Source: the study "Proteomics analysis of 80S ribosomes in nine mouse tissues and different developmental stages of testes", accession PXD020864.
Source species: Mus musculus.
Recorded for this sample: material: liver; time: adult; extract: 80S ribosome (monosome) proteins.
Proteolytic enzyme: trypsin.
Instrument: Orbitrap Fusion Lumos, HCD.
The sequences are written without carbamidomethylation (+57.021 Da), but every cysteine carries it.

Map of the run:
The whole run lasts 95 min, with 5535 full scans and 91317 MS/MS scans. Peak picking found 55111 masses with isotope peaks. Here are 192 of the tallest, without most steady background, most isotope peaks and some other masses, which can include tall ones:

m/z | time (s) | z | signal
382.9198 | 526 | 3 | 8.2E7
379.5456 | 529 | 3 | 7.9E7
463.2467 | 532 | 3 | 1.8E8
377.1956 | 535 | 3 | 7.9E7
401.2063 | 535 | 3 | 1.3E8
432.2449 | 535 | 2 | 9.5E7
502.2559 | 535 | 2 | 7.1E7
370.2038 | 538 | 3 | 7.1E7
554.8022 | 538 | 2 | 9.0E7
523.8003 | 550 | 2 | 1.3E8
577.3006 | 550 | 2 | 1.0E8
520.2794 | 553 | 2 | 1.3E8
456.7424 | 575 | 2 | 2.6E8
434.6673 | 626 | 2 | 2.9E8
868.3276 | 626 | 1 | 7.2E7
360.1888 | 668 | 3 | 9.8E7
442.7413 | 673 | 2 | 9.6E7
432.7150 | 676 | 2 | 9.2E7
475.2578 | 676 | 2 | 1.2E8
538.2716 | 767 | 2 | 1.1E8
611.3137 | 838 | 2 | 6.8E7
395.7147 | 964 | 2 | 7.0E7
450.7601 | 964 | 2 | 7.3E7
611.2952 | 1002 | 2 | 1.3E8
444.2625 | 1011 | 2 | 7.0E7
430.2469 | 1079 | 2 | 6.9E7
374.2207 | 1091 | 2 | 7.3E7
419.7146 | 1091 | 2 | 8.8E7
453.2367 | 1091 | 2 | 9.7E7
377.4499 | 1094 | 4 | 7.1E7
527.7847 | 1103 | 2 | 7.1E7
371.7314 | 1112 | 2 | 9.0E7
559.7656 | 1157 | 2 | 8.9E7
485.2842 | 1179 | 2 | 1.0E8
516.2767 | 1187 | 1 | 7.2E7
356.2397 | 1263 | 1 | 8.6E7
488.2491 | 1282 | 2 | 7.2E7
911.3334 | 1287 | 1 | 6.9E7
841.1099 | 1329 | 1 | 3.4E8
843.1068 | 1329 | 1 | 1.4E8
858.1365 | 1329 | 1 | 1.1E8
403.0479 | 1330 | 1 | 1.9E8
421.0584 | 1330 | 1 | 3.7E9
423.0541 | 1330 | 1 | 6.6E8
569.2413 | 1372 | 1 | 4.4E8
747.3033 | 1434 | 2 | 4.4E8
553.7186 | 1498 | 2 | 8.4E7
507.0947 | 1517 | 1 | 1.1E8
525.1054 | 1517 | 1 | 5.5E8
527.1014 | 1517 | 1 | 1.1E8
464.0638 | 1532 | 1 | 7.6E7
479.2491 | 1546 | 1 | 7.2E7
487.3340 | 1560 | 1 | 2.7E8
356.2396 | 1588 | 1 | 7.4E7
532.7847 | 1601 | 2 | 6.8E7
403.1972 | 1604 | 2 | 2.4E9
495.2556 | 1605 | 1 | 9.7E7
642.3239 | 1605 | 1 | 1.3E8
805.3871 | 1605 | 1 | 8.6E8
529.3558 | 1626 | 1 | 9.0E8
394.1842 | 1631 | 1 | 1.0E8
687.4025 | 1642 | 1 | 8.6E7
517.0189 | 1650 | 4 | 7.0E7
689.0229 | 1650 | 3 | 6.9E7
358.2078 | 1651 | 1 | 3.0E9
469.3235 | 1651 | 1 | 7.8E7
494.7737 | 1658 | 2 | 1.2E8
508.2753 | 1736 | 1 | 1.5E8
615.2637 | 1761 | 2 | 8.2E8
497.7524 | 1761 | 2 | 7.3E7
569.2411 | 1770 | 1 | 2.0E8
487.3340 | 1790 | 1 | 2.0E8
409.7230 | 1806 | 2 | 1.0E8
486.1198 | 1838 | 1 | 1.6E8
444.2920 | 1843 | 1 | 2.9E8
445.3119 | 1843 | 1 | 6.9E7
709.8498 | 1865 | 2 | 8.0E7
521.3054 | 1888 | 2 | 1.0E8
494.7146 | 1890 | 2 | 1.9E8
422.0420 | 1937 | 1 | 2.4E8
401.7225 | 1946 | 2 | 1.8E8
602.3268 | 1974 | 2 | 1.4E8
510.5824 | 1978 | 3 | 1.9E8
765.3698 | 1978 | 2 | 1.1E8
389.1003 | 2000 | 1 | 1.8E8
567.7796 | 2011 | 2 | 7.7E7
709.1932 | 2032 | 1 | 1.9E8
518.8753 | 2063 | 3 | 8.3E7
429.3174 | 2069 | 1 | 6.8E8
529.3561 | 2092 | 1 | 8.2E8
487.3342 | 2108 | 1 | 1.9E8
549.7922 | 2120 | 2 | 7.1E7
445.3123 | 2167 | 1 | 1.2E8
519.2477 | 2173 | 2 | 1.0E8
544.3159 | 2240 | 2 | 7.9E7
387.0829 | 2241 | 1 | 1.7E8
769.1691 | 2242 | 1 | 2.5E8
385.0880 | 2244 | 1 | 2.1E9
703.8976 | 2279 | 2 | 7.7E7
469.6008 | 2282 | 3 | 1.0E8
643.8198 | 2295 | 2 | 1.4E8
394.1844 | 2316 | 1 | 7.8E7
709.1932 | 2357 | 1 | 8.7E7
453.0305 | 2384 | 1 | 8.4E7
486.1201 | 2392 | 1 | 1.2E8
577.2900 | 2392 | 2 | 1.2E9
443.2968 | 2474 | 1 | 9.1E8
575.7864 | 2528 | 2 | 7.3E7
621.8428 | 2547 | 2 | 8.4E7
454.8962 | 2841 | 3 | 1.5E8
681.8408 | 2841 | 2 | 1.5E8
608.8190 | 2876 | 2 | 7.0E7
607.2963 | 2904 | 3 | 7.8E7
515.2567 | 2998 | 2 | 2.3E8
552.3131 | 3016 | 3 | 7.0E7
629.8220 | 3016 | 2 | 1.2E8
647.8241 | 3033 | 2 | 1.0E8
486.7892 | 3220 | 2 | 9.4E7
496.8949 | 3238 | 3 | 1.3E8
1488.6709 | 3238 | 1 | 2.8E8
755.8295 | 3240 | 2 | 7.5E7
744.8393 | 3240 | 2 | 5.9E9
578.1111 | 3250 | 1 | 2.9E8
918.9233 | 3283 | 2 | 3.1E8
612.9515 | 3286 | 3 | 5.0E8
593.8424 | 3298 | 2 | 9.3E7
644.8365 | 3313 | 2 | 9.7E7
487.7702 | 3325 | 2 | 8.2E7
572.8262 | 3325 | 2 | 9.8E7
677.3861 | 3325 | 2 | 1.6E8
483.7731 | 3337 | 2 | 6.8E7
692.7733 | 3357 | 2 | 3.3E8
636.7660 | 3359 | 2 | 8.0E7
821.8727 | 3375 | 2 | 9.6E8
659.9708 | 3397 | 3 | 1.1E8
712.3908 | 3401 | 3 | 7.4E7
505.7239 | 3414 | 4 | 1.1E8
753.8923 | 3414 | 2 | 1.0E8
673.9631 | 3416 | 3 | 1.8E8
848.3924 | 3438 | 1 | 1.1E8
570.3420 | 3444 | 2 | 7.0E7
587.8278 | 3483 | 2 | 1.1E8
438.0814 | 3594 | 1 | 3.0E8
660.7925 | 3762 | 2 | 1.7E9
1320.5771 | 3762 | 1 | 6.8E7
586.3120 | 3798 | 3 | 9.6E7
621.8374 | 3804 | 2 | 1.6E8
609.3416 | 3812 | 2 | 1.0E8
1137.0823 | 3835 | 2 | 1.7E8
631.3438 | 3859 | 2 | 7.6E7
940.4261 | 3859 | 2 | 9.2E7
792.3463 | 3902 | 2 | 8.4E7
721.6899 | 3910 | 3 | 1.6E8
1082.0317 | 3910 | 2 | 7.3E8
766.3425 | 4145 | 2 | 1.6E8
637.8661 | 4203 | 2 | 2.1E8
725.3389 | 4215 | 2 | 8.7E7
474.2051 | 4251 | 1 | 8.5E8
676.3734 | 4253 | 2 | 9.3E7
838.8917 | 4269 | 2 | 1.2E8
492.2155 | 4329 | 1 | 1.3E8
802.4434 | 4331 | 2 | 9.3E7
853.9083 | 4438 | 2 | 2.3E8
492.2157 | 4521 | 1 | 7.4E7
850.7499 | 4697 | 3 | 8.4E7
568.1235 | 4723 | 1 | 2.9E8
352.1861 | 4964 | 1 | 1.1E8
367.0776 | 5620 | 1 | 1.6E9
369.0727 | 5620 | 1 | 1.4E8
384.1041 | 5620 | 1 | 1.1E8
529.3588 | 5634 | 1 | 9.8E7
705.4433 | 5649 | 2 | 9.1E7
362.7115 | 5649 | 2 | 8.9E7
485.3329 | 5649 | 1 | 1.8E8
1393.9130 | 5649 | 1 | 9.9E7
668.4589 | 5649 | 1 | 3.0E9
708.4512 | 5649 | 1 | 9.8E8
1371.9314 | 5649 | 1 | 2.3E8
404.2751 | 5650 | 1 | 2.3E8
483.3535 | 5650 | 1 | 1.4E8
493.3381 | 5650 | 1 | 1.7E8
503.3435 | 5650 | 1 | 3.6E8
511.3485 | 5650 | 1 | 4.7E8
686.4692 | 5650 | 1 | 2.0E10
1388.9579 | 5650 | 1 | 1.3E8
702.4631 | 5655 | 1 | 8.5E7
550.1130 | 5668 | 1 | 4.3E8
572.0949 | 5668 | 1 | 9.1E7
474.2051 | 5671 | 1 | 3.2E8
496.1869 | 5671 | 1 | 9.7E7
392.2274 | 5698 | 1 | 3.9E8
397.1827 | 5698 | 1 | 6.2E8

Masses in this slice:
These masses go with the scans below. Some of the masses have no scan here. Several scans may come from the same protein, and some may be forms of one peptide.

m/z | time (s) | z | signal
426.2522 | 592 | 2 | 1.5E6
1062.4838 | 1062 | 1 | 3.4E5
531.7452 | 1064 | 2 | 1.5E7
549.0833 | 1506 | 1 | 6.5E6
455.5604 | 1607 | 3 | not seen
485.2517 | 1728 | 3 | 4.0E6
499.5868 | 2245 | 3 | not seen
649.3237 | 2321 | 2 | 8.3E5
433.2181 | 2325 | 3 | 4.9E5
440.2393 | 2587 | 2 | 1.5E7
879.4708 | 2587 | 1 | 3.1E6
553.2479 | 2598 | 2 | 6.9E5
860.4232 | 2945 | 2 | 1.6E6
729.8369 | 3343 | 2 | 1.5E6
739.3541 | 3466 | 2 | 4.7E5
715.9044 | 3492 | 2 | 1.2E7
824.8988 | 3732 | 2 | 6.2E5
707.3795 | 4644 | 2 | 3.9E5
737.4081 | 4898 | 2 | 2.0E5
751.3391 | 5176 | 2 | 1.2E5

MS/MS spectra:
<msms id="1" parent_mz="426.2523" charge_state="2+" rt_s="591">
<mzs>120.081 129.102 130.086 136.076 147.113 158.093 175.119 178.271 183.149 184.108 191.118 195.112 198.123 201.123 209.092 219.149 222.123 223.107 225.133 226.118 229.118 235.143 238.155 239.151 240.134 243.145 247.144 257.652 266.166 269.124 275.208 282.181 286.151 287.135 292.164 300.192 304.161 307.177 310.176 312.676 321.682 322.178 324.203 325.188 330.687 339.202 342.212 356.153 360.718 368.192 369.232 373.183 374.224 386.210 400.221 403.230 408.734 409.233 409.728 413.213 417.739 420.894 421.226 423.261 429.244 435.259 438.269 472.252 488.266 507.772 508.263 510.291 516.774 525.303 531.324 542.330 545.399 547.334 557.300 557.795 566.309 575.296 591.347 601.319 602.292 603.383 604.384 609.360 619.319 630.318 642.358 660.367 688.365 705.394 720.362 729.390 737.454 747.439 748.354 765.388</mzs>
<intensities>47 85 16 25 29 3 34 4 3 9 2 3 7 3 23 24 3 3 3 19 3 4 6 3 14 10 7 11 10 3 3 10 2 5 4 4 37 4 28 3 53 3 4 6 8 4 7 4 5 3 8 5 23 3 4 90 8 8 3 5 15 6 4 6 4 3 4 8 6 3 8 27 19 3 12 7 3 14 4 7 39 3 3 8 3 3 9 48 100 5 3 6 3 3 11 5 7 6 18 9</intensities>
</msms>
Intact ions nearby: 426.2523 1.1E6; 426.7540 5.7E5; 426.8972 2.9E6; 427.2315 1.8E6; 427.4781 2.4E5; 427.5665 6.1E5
Ranking:
* NKVSLYK, 99%
From: Flavin-containing monooxygenase 5 (Fmo5, P97872)
Fragment assignments:
129.102,y1-H2O
130.086,y1-NH3
136.076,immonium Y
147.113,y1
225.133,b2-H2O
226.118,b2-NH3
243.145,b2
282.181,int VSL-H2O
292.164,y2-H2O
300.192,int VSL
310.176,y2
324.203,b3-H2O
325.188,b3-NH3
342.212,b3
360.718,y6-NH3(2+)
369.232,y6(2+)
417.739,parent-NH3(2+)
423.261,y3
429.244,b4
510.291,y4
525.303,b5-NH3
542.330,b5
591.347,y5-H2O
609.360,y5
688.365,b6-NH3
705.394,b6
737.454,y6
Likely co-fragmented peptide: FVRTDEKVER (3+), giving y1 175.119, b2 247.144, y2 304.161, y3 403.230, y4 531.324, b5 619.319, y5 660.367

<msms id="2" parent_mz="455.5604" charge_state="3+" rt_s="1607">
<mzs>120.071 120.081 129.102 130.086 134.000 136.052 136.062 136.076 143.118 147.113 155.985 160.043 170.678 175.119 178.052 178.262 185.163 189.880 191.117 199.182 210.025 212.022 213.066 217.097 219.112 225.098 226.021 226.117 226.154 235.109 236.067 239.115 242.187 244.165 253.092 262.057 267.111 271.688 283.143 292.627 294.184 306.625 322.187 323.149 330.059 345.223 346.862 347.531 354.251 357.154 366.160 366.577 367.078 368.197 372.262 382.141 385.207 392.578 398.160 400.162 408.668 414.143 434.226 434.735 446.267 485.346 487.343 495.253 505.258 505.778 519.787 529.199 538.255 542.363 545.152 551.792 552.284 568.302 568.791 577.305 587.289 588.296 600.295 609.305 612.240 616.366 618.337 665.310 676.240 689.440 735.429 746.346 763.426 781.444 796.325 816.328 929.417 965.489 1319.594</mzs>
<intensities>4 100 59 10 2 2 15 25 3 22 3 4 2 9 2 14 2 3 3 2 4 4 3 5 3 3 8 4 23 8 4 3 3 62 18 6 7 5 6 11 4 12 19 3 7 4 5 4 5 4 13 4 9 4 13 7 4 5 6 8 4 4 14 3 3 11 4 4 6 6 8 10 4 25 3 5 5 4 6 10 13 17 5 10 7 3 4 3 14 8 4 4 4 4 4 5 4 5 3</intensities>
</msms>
Ranking:
* FDHEM(ox)FGLKPK, 99%
From: Flavin-containing monooxygenase 5 (Fmo5, P97872)
Fragment assignments:
120.081,immonium F
129.102,y1-H2O
130.086,y1-NH3
147.113,y1
226.154,y2-H2O
235.109,a2
244.165,y2
271.688,y5(2+)
345.223,y6(2+)
354.251,y3-H2O
368.197,y9(3+)
372.262,y3
400.162,b3
414.143,int HEM(ox)
434.226,parent-CH4SO(3+)
485.346,y4
519.787,y9-CH4SO(2+)
529.199,b4
542.363,y5
551.792,y9(2+)
577.305,y10-CH4SO(2+)
600.295,y10-H2O(2+)
609.305,y10(2+)
612.240,b5-CH4SO
676.240,b5
689.440,y6
816.328,b7-CH4SO
929.417,b8-CH4SO

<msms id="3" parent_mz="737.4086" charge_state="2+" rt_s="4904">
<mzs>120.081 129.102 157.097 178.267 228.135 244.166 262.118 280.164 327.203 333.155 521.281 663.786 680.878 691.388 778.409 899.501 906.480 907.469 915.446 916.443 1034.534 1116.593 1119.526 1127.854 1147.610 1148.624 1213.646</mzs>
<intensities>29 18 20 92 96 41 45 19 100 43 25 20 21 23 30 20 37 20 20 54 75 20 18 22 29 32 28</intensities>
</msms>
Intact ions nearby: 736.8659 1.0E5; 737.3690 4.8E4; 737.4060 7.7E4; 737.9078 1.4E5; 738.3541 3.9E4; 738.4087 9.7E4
Ranking:
* (carb)-IAVIGAGASGLTCIK, 85%
From: Flavin-containing monooxygenase 5 (Fmo5, P97872)
Fragment assignments:
129.102,a1
157.097,b1
228.135,b2
327.203,b3
521.281,y4
691.388,y6
778.409,y7
906.480,y9
1034.534,y11
1147.610,y12

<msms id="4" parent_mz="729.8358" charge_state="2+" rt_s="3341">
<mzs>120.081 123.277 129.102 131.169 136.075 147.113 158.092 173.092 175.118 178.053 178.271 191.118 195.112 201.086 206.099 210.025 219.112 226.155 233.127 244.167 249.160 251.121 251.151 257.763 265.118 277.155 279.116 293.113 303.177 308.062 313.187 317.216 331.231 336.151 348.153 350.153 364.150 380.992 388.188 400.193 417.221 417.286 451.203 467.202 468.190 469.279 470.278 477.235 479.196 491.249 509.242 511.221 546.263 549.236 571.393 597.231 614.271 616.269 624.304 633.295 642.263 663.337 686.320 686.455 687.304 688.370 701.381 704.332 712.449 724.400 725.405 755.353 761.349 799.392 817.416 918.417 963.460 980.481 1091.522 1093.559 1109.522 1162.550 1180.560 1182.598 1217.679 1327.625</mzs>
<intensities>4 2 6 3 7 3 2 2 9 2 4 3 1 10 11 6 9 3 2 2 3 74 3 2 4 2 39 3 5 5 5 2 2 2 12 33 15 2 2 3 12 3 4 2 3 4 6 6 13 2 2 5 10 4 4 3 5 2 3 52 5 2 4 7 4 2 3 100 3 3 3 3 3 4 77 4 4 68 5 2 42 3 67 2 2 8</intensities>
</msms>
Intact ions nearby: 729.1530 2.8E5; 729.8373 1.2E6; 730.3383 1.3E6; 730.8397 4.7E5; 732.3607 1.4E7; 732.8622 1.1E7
Ranking:
* MFAEYLASENQR, 99%
From: Coatomer subunit epsilon (Cope, O89079)
Fragment assignments:
120.081,immonium F
136.075,immonium Y
158.092,y1-NH3
173.092,int AE-CO
175.118,y1
191.118,int FA-CO
201.086,int AE
219.112,int FA
249.160,int YL-CO
251.121,a2
265.118,int EY-CO
277.155,int YL
279.116,b2
293.113,int EY
303.177,y2
348.153,int FAE
350.153,b3
364.150,int AEY
400.193,y3-NH3
417.221,y3
451.203,a4
477.235,int AEYL
479.196,b4
511.221,int FAEY
546.263,y4
616.269,y5-NH3
633.295,y5
642.263,b5
686.320,y6-H2O
687.304,y6-NH3
704.332,y6
817.416,y7
963.460,y8-NH3
980.481,y8
1109.522,y9
1162.550,y10-H2O
1180.560,y10
1327.625,y11

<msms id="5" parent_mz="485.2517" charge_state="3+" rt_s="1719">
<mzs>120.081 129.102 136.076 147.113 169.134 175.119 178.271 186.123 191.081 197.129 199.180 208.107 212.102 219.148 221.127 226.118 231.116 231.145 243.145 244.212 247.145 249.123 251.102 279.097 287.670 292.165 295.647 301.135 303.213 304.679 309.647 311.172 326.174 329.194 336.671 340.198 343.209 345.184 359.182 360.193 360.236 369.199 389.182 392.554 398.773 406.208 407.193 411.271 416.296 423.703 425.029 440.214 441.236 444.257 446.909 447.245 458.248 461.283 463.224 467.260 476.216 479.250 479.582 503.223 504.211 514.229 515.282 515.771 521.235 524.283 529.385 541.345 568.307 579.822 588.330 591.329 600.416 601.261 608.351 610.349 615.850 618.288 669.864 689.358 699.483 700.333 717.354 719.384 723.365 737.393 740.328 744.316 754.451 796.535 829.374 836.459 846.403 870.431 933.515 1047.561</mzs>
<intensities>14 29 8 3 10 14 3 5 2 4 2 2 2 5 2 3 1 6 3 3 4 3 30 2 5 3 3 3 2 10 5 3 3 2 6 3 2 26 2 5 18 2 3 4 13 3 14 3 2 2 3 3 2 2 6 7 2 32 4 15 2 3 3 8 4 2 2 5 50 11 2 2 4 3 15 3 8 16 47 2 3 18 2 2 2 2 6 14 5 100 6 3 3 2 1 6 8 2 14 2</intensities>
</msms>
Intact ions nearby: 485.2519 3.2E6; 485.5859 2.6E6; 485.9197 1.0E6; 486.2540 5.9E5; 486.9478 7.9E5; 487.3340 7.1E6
Ranking:
* DYKNPVEFTGKR, 99%
From: Flavin-containing monooxygenase 5 (Fmo5, P97872)
Fragment assignments:
120.081,immonium F
136.076,immonium Y
169.134,int PV-CO
175.119,y1
186.123,int GK
197.129,int PV
212.102,int NP
221.127,int FT-CO
231.145,y4(2+)
243.145,int KN
249.123,int FT
251.102,a2
279.097,b2
292.165,int YK
301.135,b5-NH3(2+)
303.213,y2
304.679,y5(2+)
309.647,b5(2+)
311.172,int NPV
340.198,int KNP
343.209,y3-NH3
359.182,b6(2+)
360.193,y6-H2O(2+)
360.236,y3
369.199,y6(2+)
389.182,b3-H2O
392.554,y10(3+)
406.208,int YKN
407.193,b3
423.703,b7(2+)
444.257,y4-NH3
446.909,y11(3+)
447.245,y11(3+) M+1
461.283,y4
467.260,y8(2+)
479.250,parent-H2O(3+)
479.582,parent-NH3(3+)
503.223,b4-H2O
504.211,b4-NH3
515.282,y9-H2O(2+)
515.771,y9-NH3(2+)
521.235,b4
524.283,y9(2+)
579.822,y10-NH3(2+)
588.330,y10(2+)
591.329,y5-NH3
601.261,b5-NH3
608.351,y5
618.288,b5
669.864,y11(2+)
689.358,a6
700.333,b6-NH3
717.354,b6
719.384,y6-H2O
737.393,y6
829.374,b7-NH3
836.459,y7
846.403,b7
933.515,y8
1047.561,y9
Likely co-fragmented peptide: GDPVAILKR (2+), giving y3 416.296, b5 440.214, y4 529.385, y5 600.416, y6 699.483, y7 796.535

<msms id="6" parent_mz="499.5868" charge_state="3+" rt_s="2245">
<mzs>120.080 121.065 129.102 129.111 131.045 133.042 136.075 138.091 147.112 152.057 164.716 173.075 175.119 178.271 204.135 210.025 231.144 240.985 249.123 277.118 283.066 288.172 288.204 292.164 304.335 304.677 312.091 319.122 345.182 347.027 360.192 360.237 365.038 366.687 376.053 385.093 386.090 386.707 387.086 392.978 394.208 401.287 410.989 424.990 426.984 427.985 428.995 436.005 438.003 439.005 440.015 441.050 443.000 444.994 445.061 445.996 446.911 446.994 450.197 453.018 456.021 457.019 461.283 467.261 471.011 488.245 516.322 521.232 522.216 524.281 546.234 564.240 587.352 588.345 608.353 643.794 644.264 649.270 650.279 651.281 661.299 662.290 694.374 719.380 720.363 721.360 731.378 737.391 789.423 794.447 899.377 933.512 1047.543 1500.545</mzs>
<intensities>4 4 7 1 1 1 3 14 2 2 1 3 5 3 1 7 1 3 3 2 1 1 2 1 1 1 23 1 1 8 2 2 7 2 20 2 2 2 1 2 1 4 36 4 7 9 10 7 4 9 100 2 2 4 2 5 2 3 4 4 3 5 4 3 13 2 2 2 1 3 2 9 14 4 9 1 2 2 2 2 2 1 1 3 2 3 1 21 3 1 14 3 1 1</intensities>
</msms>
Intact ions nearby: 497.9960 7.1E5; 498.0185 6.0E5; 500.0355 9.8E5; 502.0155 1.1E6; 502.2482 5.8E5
Compared with scan 5, this peptide measures about 43.01 Da heavier. Recurring here: that scan's y5, y5(2+), y6, y8, y8(2+), y9, y9(2+) and y11(3+). Shifted by that mass: that scan's b3 to 450.197, b4 to 564.240, b5 to 661.299.
Ranking:
* (carb)-DYKNPVEFTGKR, 75%
* DYK(carb)NPVEFTGKR, 5%
The doubt is over which residue is modified.
From: Flavin-containing monooxygenase 5 (Fmo5, P97872)
Fragment assignments (best match):
120.080,immonium F
131.045,a1
136.075,immonium Y
175.119,y1
231.144,y4(2+)
304.677,y5(2+)
360.192,y6-H2O(2+)
360.237,y3
446.911,y11(3+)
450.197,b3
461.283,y4
467.261,y8(2+)
524.281,y9(2+)
546.234,b4-H2O
564.240,b4
608.353,y5
644.264,b5-NH3
661.299,b5
719.380,y6-H2O
720.363,y6-NH3
737.391,y6
933.512,y8
1047.543,y9

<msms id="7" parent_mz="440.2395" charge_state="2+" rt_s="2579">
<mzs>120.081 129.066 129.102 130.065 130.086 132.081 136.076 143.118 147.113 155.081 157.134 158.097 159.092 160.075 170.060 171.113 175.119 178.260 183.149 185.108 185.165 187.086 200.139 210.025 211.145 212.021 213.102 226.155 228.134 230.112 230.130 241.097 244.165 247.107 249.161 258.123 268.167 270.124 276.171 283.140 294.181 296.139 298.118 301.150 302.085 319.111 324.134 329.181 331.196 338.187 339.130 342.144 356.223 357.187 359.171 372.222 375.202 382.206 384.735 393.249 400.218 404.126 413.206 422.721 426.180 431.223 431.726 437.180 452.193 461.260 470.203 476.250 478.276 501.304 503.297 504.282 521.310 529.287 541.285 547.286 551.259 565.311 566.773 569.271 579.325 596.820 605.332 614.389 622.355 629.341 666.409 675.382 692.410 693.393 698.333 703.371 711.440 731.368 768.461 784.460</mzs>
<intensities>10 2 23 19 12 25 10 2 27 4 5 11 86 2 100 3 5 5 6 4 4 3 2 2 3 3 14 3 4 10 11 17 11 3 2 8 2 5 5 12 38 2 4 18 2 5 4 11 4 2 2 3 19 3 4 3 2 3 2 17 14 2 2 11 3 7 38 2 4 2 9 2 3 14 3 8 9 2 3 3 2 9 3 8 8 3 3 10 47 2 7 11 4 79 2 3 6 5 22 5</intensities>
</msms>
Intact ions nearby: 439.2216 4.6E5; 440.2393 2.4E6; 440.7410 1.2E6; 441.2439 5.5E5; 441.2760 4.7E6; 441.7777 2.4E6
Ranking:
* WATQVFK, 99%
From: Flavin-containing monooxygenase 5 (Fmo5, P97872) (or a close relative)
Fragment assignments:
120.081,immonium F
129.102,y1-H2O
130.086,y1-NH3
147.113,y1
159.092,immonium W
200.139,int QV-CO
228.134,int QV
230.112,int TQ
230.130,a2
258.123,b2
276.171,y2-H2O
283.140,int ATQ-H2O
294.181,y2
301.150,int ATQ
329.181,int TQV
359.171,b3
375.202,int QVF
393.249,y3
400.218,int ATQV
431.726,parent-NH3(2+)
470.203,b4-NH3
476.250,int TQVF
503.297,y4-H2O
504.282,y4-NH3
521.310,y4
569.271,b5-NH3
605.332,y5-NH3
622.355,y5
675.382,y6-H2O
693.393,y6

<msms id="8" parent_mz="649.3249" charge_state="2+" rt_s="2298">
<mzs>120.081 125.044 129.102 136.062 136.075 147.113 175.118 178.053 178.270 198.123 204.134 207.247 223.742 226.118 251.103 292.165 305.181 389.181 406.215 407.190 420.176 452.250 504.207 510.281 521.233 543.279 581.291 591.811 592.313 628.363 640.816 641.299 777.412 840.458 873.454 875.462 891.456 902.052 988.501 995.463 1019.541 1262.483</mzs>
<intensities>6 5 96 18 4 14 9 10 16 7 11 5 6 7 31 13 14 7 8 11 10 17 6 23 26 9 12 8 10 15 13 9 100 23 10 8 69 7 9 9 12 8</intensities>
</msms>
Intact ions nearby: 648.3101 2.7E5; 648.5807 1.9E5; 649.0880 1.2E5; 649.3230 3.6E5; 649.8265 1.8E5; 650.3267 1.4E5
Against scan 5, the neutral mass is about 156.10 Da lighter. The peaks in common include scan 5's b3 and b4. Shifted by that mass: scan 5's y2 to 147.113 (y1 here), y3 to 204.134 (y2 here), y4 to 305.181 (y3 here), y5 to 452.250 (y4 here), y6 to 581.291 (y5 here).
Ranking:
* DYKNPVEFTGK, 99%
From: Flavin-containing monooxygenase 5 (Fmo5, P97872)
Fragment assignments:
120.081,immonium F
129.102,y1-H2O
136.075,immonium Y
147.113,y1
204.134,y2
251.103,a2
292.165,int YK
305.181,y3
389.181,b3-H2O
407.190,b3
452.250,y4
504.207,b4-NH3
510.281,y9(2+)
521.233,b4
581.291,y5
591.811,y10(2+)
592.313,y10(2+) M+1
640.816,parent-NH3(2+)
777.412,y7
891.456,y8
1019.541,y9

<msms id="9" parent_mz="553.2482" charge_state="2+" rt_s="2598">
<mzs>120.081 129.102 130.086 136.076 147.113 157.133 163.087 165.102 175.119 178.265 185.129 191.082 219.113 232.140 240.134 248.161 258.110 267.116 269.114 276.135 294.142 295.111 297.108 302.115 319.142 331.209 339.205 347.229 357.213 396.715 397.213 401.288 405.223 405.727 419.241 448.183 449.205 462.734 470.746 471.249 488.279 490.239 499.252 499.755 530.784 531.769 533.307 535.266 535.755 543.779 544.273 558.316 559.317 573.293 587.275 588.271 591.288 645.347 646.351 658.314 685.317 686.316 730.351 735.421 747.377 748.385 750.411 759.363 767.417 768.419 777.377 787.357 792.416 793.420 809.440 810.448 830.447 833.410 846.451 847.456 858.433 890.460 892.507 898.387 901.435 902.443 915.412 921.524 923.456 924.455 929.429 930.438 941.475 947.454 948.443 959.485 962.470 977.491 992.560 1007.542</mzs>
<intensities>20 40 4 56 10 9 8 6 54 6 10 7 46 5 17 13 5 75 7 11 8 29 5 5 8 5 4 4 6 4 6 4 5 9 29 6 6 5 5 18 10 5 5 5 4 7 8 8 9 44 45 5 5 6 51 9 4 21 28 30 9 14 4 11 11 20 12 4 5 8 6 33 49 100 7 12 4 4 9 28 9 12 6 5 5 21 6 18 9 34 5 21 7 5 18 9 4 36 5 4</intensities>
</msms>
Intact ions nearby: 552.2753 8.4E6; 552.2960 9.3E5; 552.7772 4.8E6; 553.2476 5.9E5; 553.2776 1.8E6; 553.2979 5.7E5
Ranking:
* (carb)-FQEAPEEGR, 90%
From: Flavin-containing monooxygenase 5 (Fmo5, P97872)
Fragment assignments:
120.081,immonium F
163.087,a1
175.119,y1
191.082,b1
232.140,y2
294.142,y5(2+)
302.115,b2-NH3
319.142,b2
448.183,b3
449.205,y8-H2O(2+)
587.275,y5
658.314,y6
787.357,y7
898.387,y8-NH3
915.412,y8

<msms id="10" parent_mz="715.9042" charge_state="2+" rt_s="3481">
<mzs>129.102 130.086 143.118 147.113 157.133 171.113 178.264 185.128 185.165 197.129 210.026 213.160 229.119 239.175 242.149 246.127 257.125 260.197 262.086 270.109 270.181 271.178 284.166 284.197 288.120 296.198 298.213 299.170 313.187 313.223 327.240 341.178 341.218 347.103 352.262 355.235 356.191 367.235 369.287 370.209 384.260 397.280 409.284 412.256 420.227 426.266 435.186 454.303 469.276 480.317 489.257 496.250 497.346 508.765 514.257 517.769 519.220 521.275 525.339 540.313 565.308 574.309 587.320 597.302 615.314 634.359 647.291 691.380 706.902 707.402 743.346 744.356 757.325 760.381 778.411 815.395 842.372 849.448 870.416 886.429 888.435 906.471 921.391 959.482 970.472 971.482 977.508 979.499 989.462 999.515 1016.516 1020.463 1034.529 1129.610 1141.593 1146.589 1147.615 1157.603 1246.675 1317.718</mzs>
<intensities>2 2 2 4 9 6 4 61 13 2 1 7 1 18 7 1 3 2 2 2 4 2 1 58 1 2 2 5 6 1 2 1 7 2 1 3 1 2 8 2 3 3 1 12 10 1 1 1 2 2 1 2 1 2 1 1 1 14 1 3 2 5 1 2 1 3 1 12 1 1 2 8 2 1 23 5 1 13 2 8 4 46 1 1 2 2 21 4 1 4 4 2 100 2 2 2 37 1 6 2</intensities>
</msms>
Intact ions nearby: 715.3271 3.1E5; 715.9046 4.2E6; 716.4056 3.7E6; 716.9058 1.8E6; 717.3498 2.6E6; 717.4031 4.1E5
Against scan 3, the neutral mass is about 43.01 Da lighter. Recurring here: scan 3's y4, y6, y7, y9, y11 and y12. Moved by the same mass: that scan's b2 to 185.128, b3 to 284.197.
Ranking:
* IAVIGAGASGLTCIK, 99%
From: Flavin-containing monooxygenase 5 (Fmo5, P97872)
Fragment assignments:
129.102,y1-H2O
130.086,y1-NH3
143.118,int AV-CO
147.113,y1
157.133,a2
171.113,int AV
185.128,b2
185.165,int VI-CO
213.160,int VI
242.149,int IGA
257.125,int GAGA
260.197,y2
262.086,int TC
270.181,int VIG
284.197,b3
299.170,int IGAG
341.218,int AVIG
369.287,a4
397.280,b4
420.227,y3
454.303,b5
489.257,y10(2+)
497.346,a6
508.765,y11-H2O(2+)
517.769,y11(2+)
521.275,y4
525.339,b6
565.308,y12-H2O(2+)
574.309,y12(2+)
634.359,y5
691.380,y6
706.902,parent-H2O(2+)
707.402,parent-H2O(2+) M+1
778.411,y7
849.448,y8
906.471,y9
977.508,y10
1016.516,y11-H2O
1034.529,y11
1129.610,y12-H2O
1147.615,y12
1246.675,y13
1317.718,y14

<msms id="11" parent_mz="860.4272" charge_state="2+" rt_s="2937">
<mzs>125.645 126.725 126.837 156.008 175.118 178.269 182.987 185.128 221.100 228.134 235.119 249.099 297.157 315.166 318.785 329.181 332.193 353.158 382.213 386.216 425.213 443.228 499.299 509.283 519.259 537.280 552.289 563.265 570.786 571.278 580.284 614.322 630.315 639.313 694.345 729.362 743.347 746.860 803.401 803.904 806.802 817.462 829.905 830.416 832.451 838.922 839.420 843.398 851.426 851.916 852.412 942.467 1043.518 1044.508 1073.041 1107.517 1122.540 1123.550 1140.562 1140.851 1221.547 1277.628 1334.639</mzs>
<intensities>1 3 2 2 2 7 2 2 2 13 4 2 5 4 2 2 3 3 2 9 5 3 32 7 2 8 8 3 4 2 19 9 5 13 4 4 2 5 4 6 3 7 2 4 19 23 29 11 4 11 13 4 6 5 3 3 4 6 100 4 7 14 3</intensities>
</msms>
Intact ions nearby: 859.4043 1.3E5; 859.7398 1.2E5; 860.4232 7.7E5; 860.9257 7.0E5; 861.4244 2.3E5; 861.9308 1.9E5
Ranking:
* (carb)-ALSQHPTVNDDLPNR, 85%
From: Flavin-containing monooxygenase 5 (Fmo5, P97872)
Fragment assignments:
175.118,y1
228.134,b2
235.119,int HP
297.157,b3-H2O
315.166,b3
329.181,int LSQ
353.158,int SQH
386.216,y3
425.213,b4-H2O
443.228,b4
499.299,y4
552.289,a5
563.265,b5-NH3
570.786,y10(2+)
580.284,b5
614.322,y5
630.315,y11-H2O(2+)
639.313,y11(2+)
694.345,y12-H2O(2+)
729.362,y6
746.860,y13(2+)
803.401,y14(2+)
803.904,y14(2+) M+1
843.398,y7
851.426,parent-H2O(2+)
851.916,parent-NH3(2+)
852.412,parent-NH3(2+) M+1
942.467,y8
1043.518,y9
1122.540,y10-H2O
1123.550,y10-NH3
1140.562,y10
1221.547,b11
1277.628,y11
1334.639,b12

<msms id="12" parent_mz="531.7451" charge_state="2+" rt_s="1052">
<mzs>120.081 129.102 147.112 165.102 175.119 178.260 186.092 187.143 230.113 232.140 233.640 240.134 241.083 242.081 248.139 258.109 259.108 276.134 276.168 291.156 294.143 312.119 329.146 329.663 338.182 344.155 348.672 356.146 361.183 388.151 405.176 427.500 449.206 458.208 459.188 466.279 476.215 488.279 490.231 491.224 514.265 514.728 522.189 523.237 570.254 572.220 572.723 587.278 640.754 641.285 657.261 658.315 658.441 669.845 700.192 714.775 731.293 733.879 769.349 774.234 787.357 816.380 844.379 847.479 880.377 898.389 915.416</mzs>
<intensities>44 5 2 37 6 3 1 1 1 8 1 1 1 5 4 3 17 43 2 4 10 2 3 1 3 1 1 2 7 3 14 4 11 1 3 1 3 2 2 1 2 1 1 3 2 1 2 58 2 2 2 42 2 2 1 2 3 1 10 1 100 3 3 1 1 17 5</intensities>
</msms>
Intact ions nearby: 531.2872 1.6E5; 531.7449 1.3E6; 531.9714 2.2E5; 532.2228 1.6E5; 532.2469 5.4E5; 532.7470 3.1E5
Against scan 9, this peptide measures about 43.01 Da lighter. Recurring here: scan 9's y1, y2, y5, y5(2+), y6, y7 and y8. Shifted by that mass: that scan's b2 to 276.134, b3 to 405.176.
Ranking:
* FQEAPEEGR, 99%
From: Flavin-containing monooxygenase 5 (Fmo5, P97872)
Fragment assignments:
120.081,immonium F
175.119,y1
230.113,int QE-CO
232.140,y2
248.139,a2
258.109,int QE
259.108,b2-NH3
276.134,b2
294.143,y5(2+)
329.146,int QEA
329.663,y6(2+)
344.155,y3-NH3
356.146,int PEE
361.183,y3
388.151,b3-NH3
405.176,b3
449.206,y8-H2O(2+)
458.208,y8(2+)
459.188,b4-NH3
476.215,b4
523.237,parent-NH3(2+)
570.254,y5-NH3
587.278,y5
641.285,y6-NH3
658.315,y6
769.349,y7-H2O
787.357,y7
898.389,y8-NH3
915.416,y8

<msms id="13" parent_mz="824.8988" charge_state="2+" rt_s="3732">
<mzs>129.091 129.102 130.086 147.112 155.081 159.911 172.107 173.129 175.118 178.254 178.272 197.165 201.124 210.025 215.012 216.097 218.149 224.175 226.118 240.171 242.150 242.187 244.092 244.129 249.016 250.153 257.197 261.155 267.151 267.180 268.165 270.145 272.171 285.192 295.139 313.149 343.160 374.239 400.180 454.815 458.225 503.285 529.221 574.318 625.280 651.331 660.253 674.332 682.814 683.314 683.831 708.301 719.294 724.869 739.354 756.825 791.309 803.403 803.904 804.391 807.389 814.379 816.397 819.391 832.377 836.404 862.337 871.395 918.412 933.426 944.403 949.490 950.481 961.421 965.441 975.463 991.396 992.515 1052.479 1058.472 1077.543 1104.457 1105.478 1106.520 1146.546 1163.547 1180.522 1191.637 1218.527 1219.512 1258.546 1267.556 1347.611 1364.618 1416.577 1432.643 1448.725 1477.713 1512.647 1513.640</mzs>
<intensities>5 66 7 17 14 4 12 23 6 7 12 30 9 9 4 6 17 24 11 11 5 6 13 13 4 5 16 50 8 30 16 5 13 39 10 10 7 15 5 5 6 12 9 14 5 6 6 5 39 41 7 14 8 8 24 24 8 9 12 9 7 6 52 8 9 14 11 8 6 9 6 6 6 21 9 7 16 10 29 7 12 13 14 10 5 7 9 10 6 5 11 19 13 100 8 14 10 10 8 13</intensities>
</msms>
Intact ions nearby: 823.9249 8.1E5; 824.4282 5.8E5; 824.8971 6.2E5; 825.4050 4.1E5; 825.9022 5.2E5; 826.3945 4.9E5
Ranking:
* (carb)-KLPSQSEMMAEINK, 75%
* K(carb)LPSQSEMMAEINK, 10%
The doubt is over which residue is modified.
From: Flavin-containing monooxygenase 5 (Fmo5, P97872)
Fragment assignments (best match):
129.102,y1-H2O
130.086,y1-NH3
147.112,y1
172.107,b1
216.097,int SQ
244.129,y2-NH3
257.197,a2
261.155,y2
267.180,b2-H2O
268.165,b2-NH3
285.192,b2
295.139,int PSQ-H2O
313.149,int PSQ
374.239,y3
400.180,int PSQS
503.285,y4
529.221,int PSQSE
574.318,y5
625.280,y11-H2O(2+)
682.814,y12(2+)
683.314,y12(2+) M+1
739.354,y13(2+)
816.397,parent-NH3(2+)
836.404,y7
965.441,y8
1052.479,y9
1058.472,b9-NH3
1146.546,b10
1180.522,y10
1258.546,b11-NH3
1267.556,y11
1347.611,y12-NH3
1364.618,y12
1477.713,y13

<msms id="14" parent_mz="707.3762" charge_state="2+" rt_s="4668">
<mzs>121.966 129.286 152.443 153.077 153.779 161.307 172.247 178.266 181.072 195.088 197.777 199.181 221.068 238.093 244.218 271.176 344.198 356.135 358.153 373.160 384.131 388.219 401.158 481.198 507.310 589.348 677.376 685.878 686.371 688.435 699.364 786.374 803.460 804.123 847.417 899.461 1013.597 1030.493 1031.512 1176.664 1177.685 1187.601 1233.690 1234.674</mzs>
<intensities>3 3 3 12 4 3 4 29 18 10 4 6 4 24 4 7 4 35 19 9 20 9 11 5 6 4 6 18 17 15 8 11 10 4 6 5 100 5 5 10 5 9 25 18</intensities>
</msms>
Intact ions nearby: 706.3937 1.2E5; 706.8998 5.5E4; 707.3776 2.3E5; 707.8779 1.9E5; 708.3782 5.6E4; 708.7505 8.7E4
Ranking:
* (carb)-HGYPIDLLLSSR, 40%
From: Flavin-containing monooxygenase 5 (Fmo5, P97872), if the peptide is right
Fragment assignments:
153.077,a1
181.072,b1
238.093,b2
373.160,a3
401.158,b3
507.310,y9(2+)
688.435,y6
803.460,y7
1013.597,y9
1176.664,y10
1233.690,y11

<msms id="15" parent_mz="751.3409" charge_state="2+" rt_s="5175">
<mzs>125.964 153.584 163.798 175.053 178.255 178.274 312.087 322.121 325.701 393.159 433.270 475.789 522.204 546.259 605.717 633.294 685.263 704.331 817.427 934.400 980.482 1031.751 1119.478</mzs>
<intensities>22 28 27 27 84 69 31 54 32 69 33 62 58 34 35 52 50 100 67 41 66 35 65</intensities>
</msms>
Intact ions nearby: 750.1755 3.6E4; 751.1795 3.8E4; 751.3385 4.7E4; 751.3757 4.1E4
Compared with scan 4, the neutral mass is about 43.01 Da heavier. Shared peaks include scan 4's y4, y5, y6, y7 and y8. Moved by the same mass: scan 4's b2 to 322.121, b3 to 393.159, b4 to 522.204, b5 to 685.263.
Ranking:
* (carb)-MFAEYLASENQR, 90%
From: Coatomer subunit epsilon (Cope, O89079)
Fragment assignments:
175.053,b1
322.121,b2
393.159,b3
522.204,b4
546.259,y4
633.294,y5
685.263,b5
704.331,y6
817.427,y7
980.482,y8

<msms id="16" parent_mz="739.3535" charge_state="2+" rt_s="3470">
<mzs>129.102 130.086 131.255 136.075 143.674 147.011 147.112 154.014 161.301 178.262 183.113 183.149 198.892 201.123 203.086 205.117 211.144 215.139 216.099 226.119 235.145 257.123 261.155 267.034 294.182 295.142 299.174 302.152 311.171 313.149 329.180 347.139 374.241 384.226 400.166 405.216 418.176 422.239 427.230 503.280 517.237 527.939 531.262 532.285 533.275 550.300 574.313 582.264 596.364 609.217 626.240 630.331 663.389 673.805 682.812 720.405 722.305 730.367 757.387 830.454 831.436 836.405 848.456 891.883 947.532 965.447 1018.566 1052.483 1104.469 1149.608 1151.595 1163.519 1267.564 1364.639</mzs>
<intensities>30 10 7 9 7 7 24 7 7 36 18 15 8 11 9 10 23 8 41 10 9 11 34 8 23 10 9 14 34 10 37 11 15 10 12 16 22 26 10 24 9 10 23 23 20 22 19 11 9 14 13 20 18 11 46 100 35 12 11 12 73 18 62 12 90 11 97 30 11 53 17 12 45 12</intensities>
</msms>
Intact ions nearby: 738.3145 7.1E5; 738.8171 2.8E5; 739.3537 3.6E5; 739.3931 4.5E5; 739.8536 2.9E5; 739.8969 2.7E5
Ranking:
* LPSQSEMMAEINK, 99%
From: Flavin-containing monooxygenase 5 (Fmo5, P97872)
Fragment assignments:
129.102,y1-H2O
130.086,y1-NH3
147.112,y1
183.149,a2
211.144,b2
261.155,y2
295.142,int PSQ-H2O
313.149,int PSQ
374.241,y3
503.280,y4
574.313,y5
582.264,y10-NH3(2+)
673.805,y12-H2O(2+)
682.812,y12(2+)
836.405,y7
965.447,y8
1052.483,y9
1104.469,b10
1163.519,y10-NH3
1267.564,y11
1364.639,y12
Likely co-fragmented peptide: LSQMAVQGLQQFK (2+), giving b2 201.123, y2 294.182, b3 329.180, y3 422.239, b5 531.262, y4 550.300, b6 630.331, y6 720.405, y7 848.456, y8 947.532, y9 1018.566, y10 1149.608

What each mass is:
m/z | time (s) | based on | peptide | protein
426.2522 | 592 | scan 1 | NKVSLYK | Fmo5
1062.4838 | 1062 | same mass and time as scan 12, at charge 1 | FQEAPEEGR | Fmo5
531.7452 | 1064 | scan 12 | FQEAPEEGR | Fmo5
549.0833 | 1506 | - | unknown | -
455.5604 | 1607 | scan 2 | FDHEM(ox)FGLKPK | Fmo5
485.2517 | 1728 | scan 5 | DYKNPVEFTGKR | Fmo5
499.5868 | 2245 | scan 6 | (carb)-DYKNPVEFTGKR (site uncertain) | Fmo5
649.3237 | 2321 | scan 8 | DYKNPVEFTGK | Fmo5
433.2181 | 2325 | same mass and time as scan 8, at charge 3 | DYKNPVEFTGK | Fmo5
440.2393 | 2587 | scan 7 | WATQVFK | Fmo5 (or a close relative)
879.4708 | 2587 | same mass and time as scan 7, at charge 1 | WATQVFK | Fmo5 (or a close relative)
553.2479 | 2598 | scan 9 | (carb)-FQEAPEEGR | Fmo5
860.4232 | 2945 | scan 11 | (carb)-ALSQHPTVNDDLPNR | Fmo5
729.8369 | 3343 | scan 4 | MFAEYLASENQR | Cope
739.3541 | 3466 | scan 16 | LPSQSEMMAEINK | Fmo5
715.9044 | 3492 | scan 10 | IAVIGAGASGLTCIK | Fmo5
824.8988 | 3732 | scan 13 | (carb)-KLPSQSEMMAEINK (site uncertain) | Fmo5
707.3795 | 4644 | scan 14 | (carb)-HGYPIDLLLSSR (only a guess) | Fmo5, if the peptide is right
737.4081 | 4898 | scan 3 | (carb)-IAVIGAGASGLTCIK | Fmo5
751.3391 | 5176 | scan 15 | (carb)-MFAEYLASENQR | Cope

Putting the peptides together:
- Scans 1, 2, 3, 5, 6, 7, 8, 9, 10, 11, 12, 13 and 16: 10 peptides of Flavin-containing monooxygenase 5 (Fmo5, P97872). These scans cover residues 6-20, 44-52, 176-187, 265-275, 278-292, 348-354, 388-394 and 398-411 of its 533 residues. 1 of the peptides could also come from a close relative. Scan 14 may belong here too.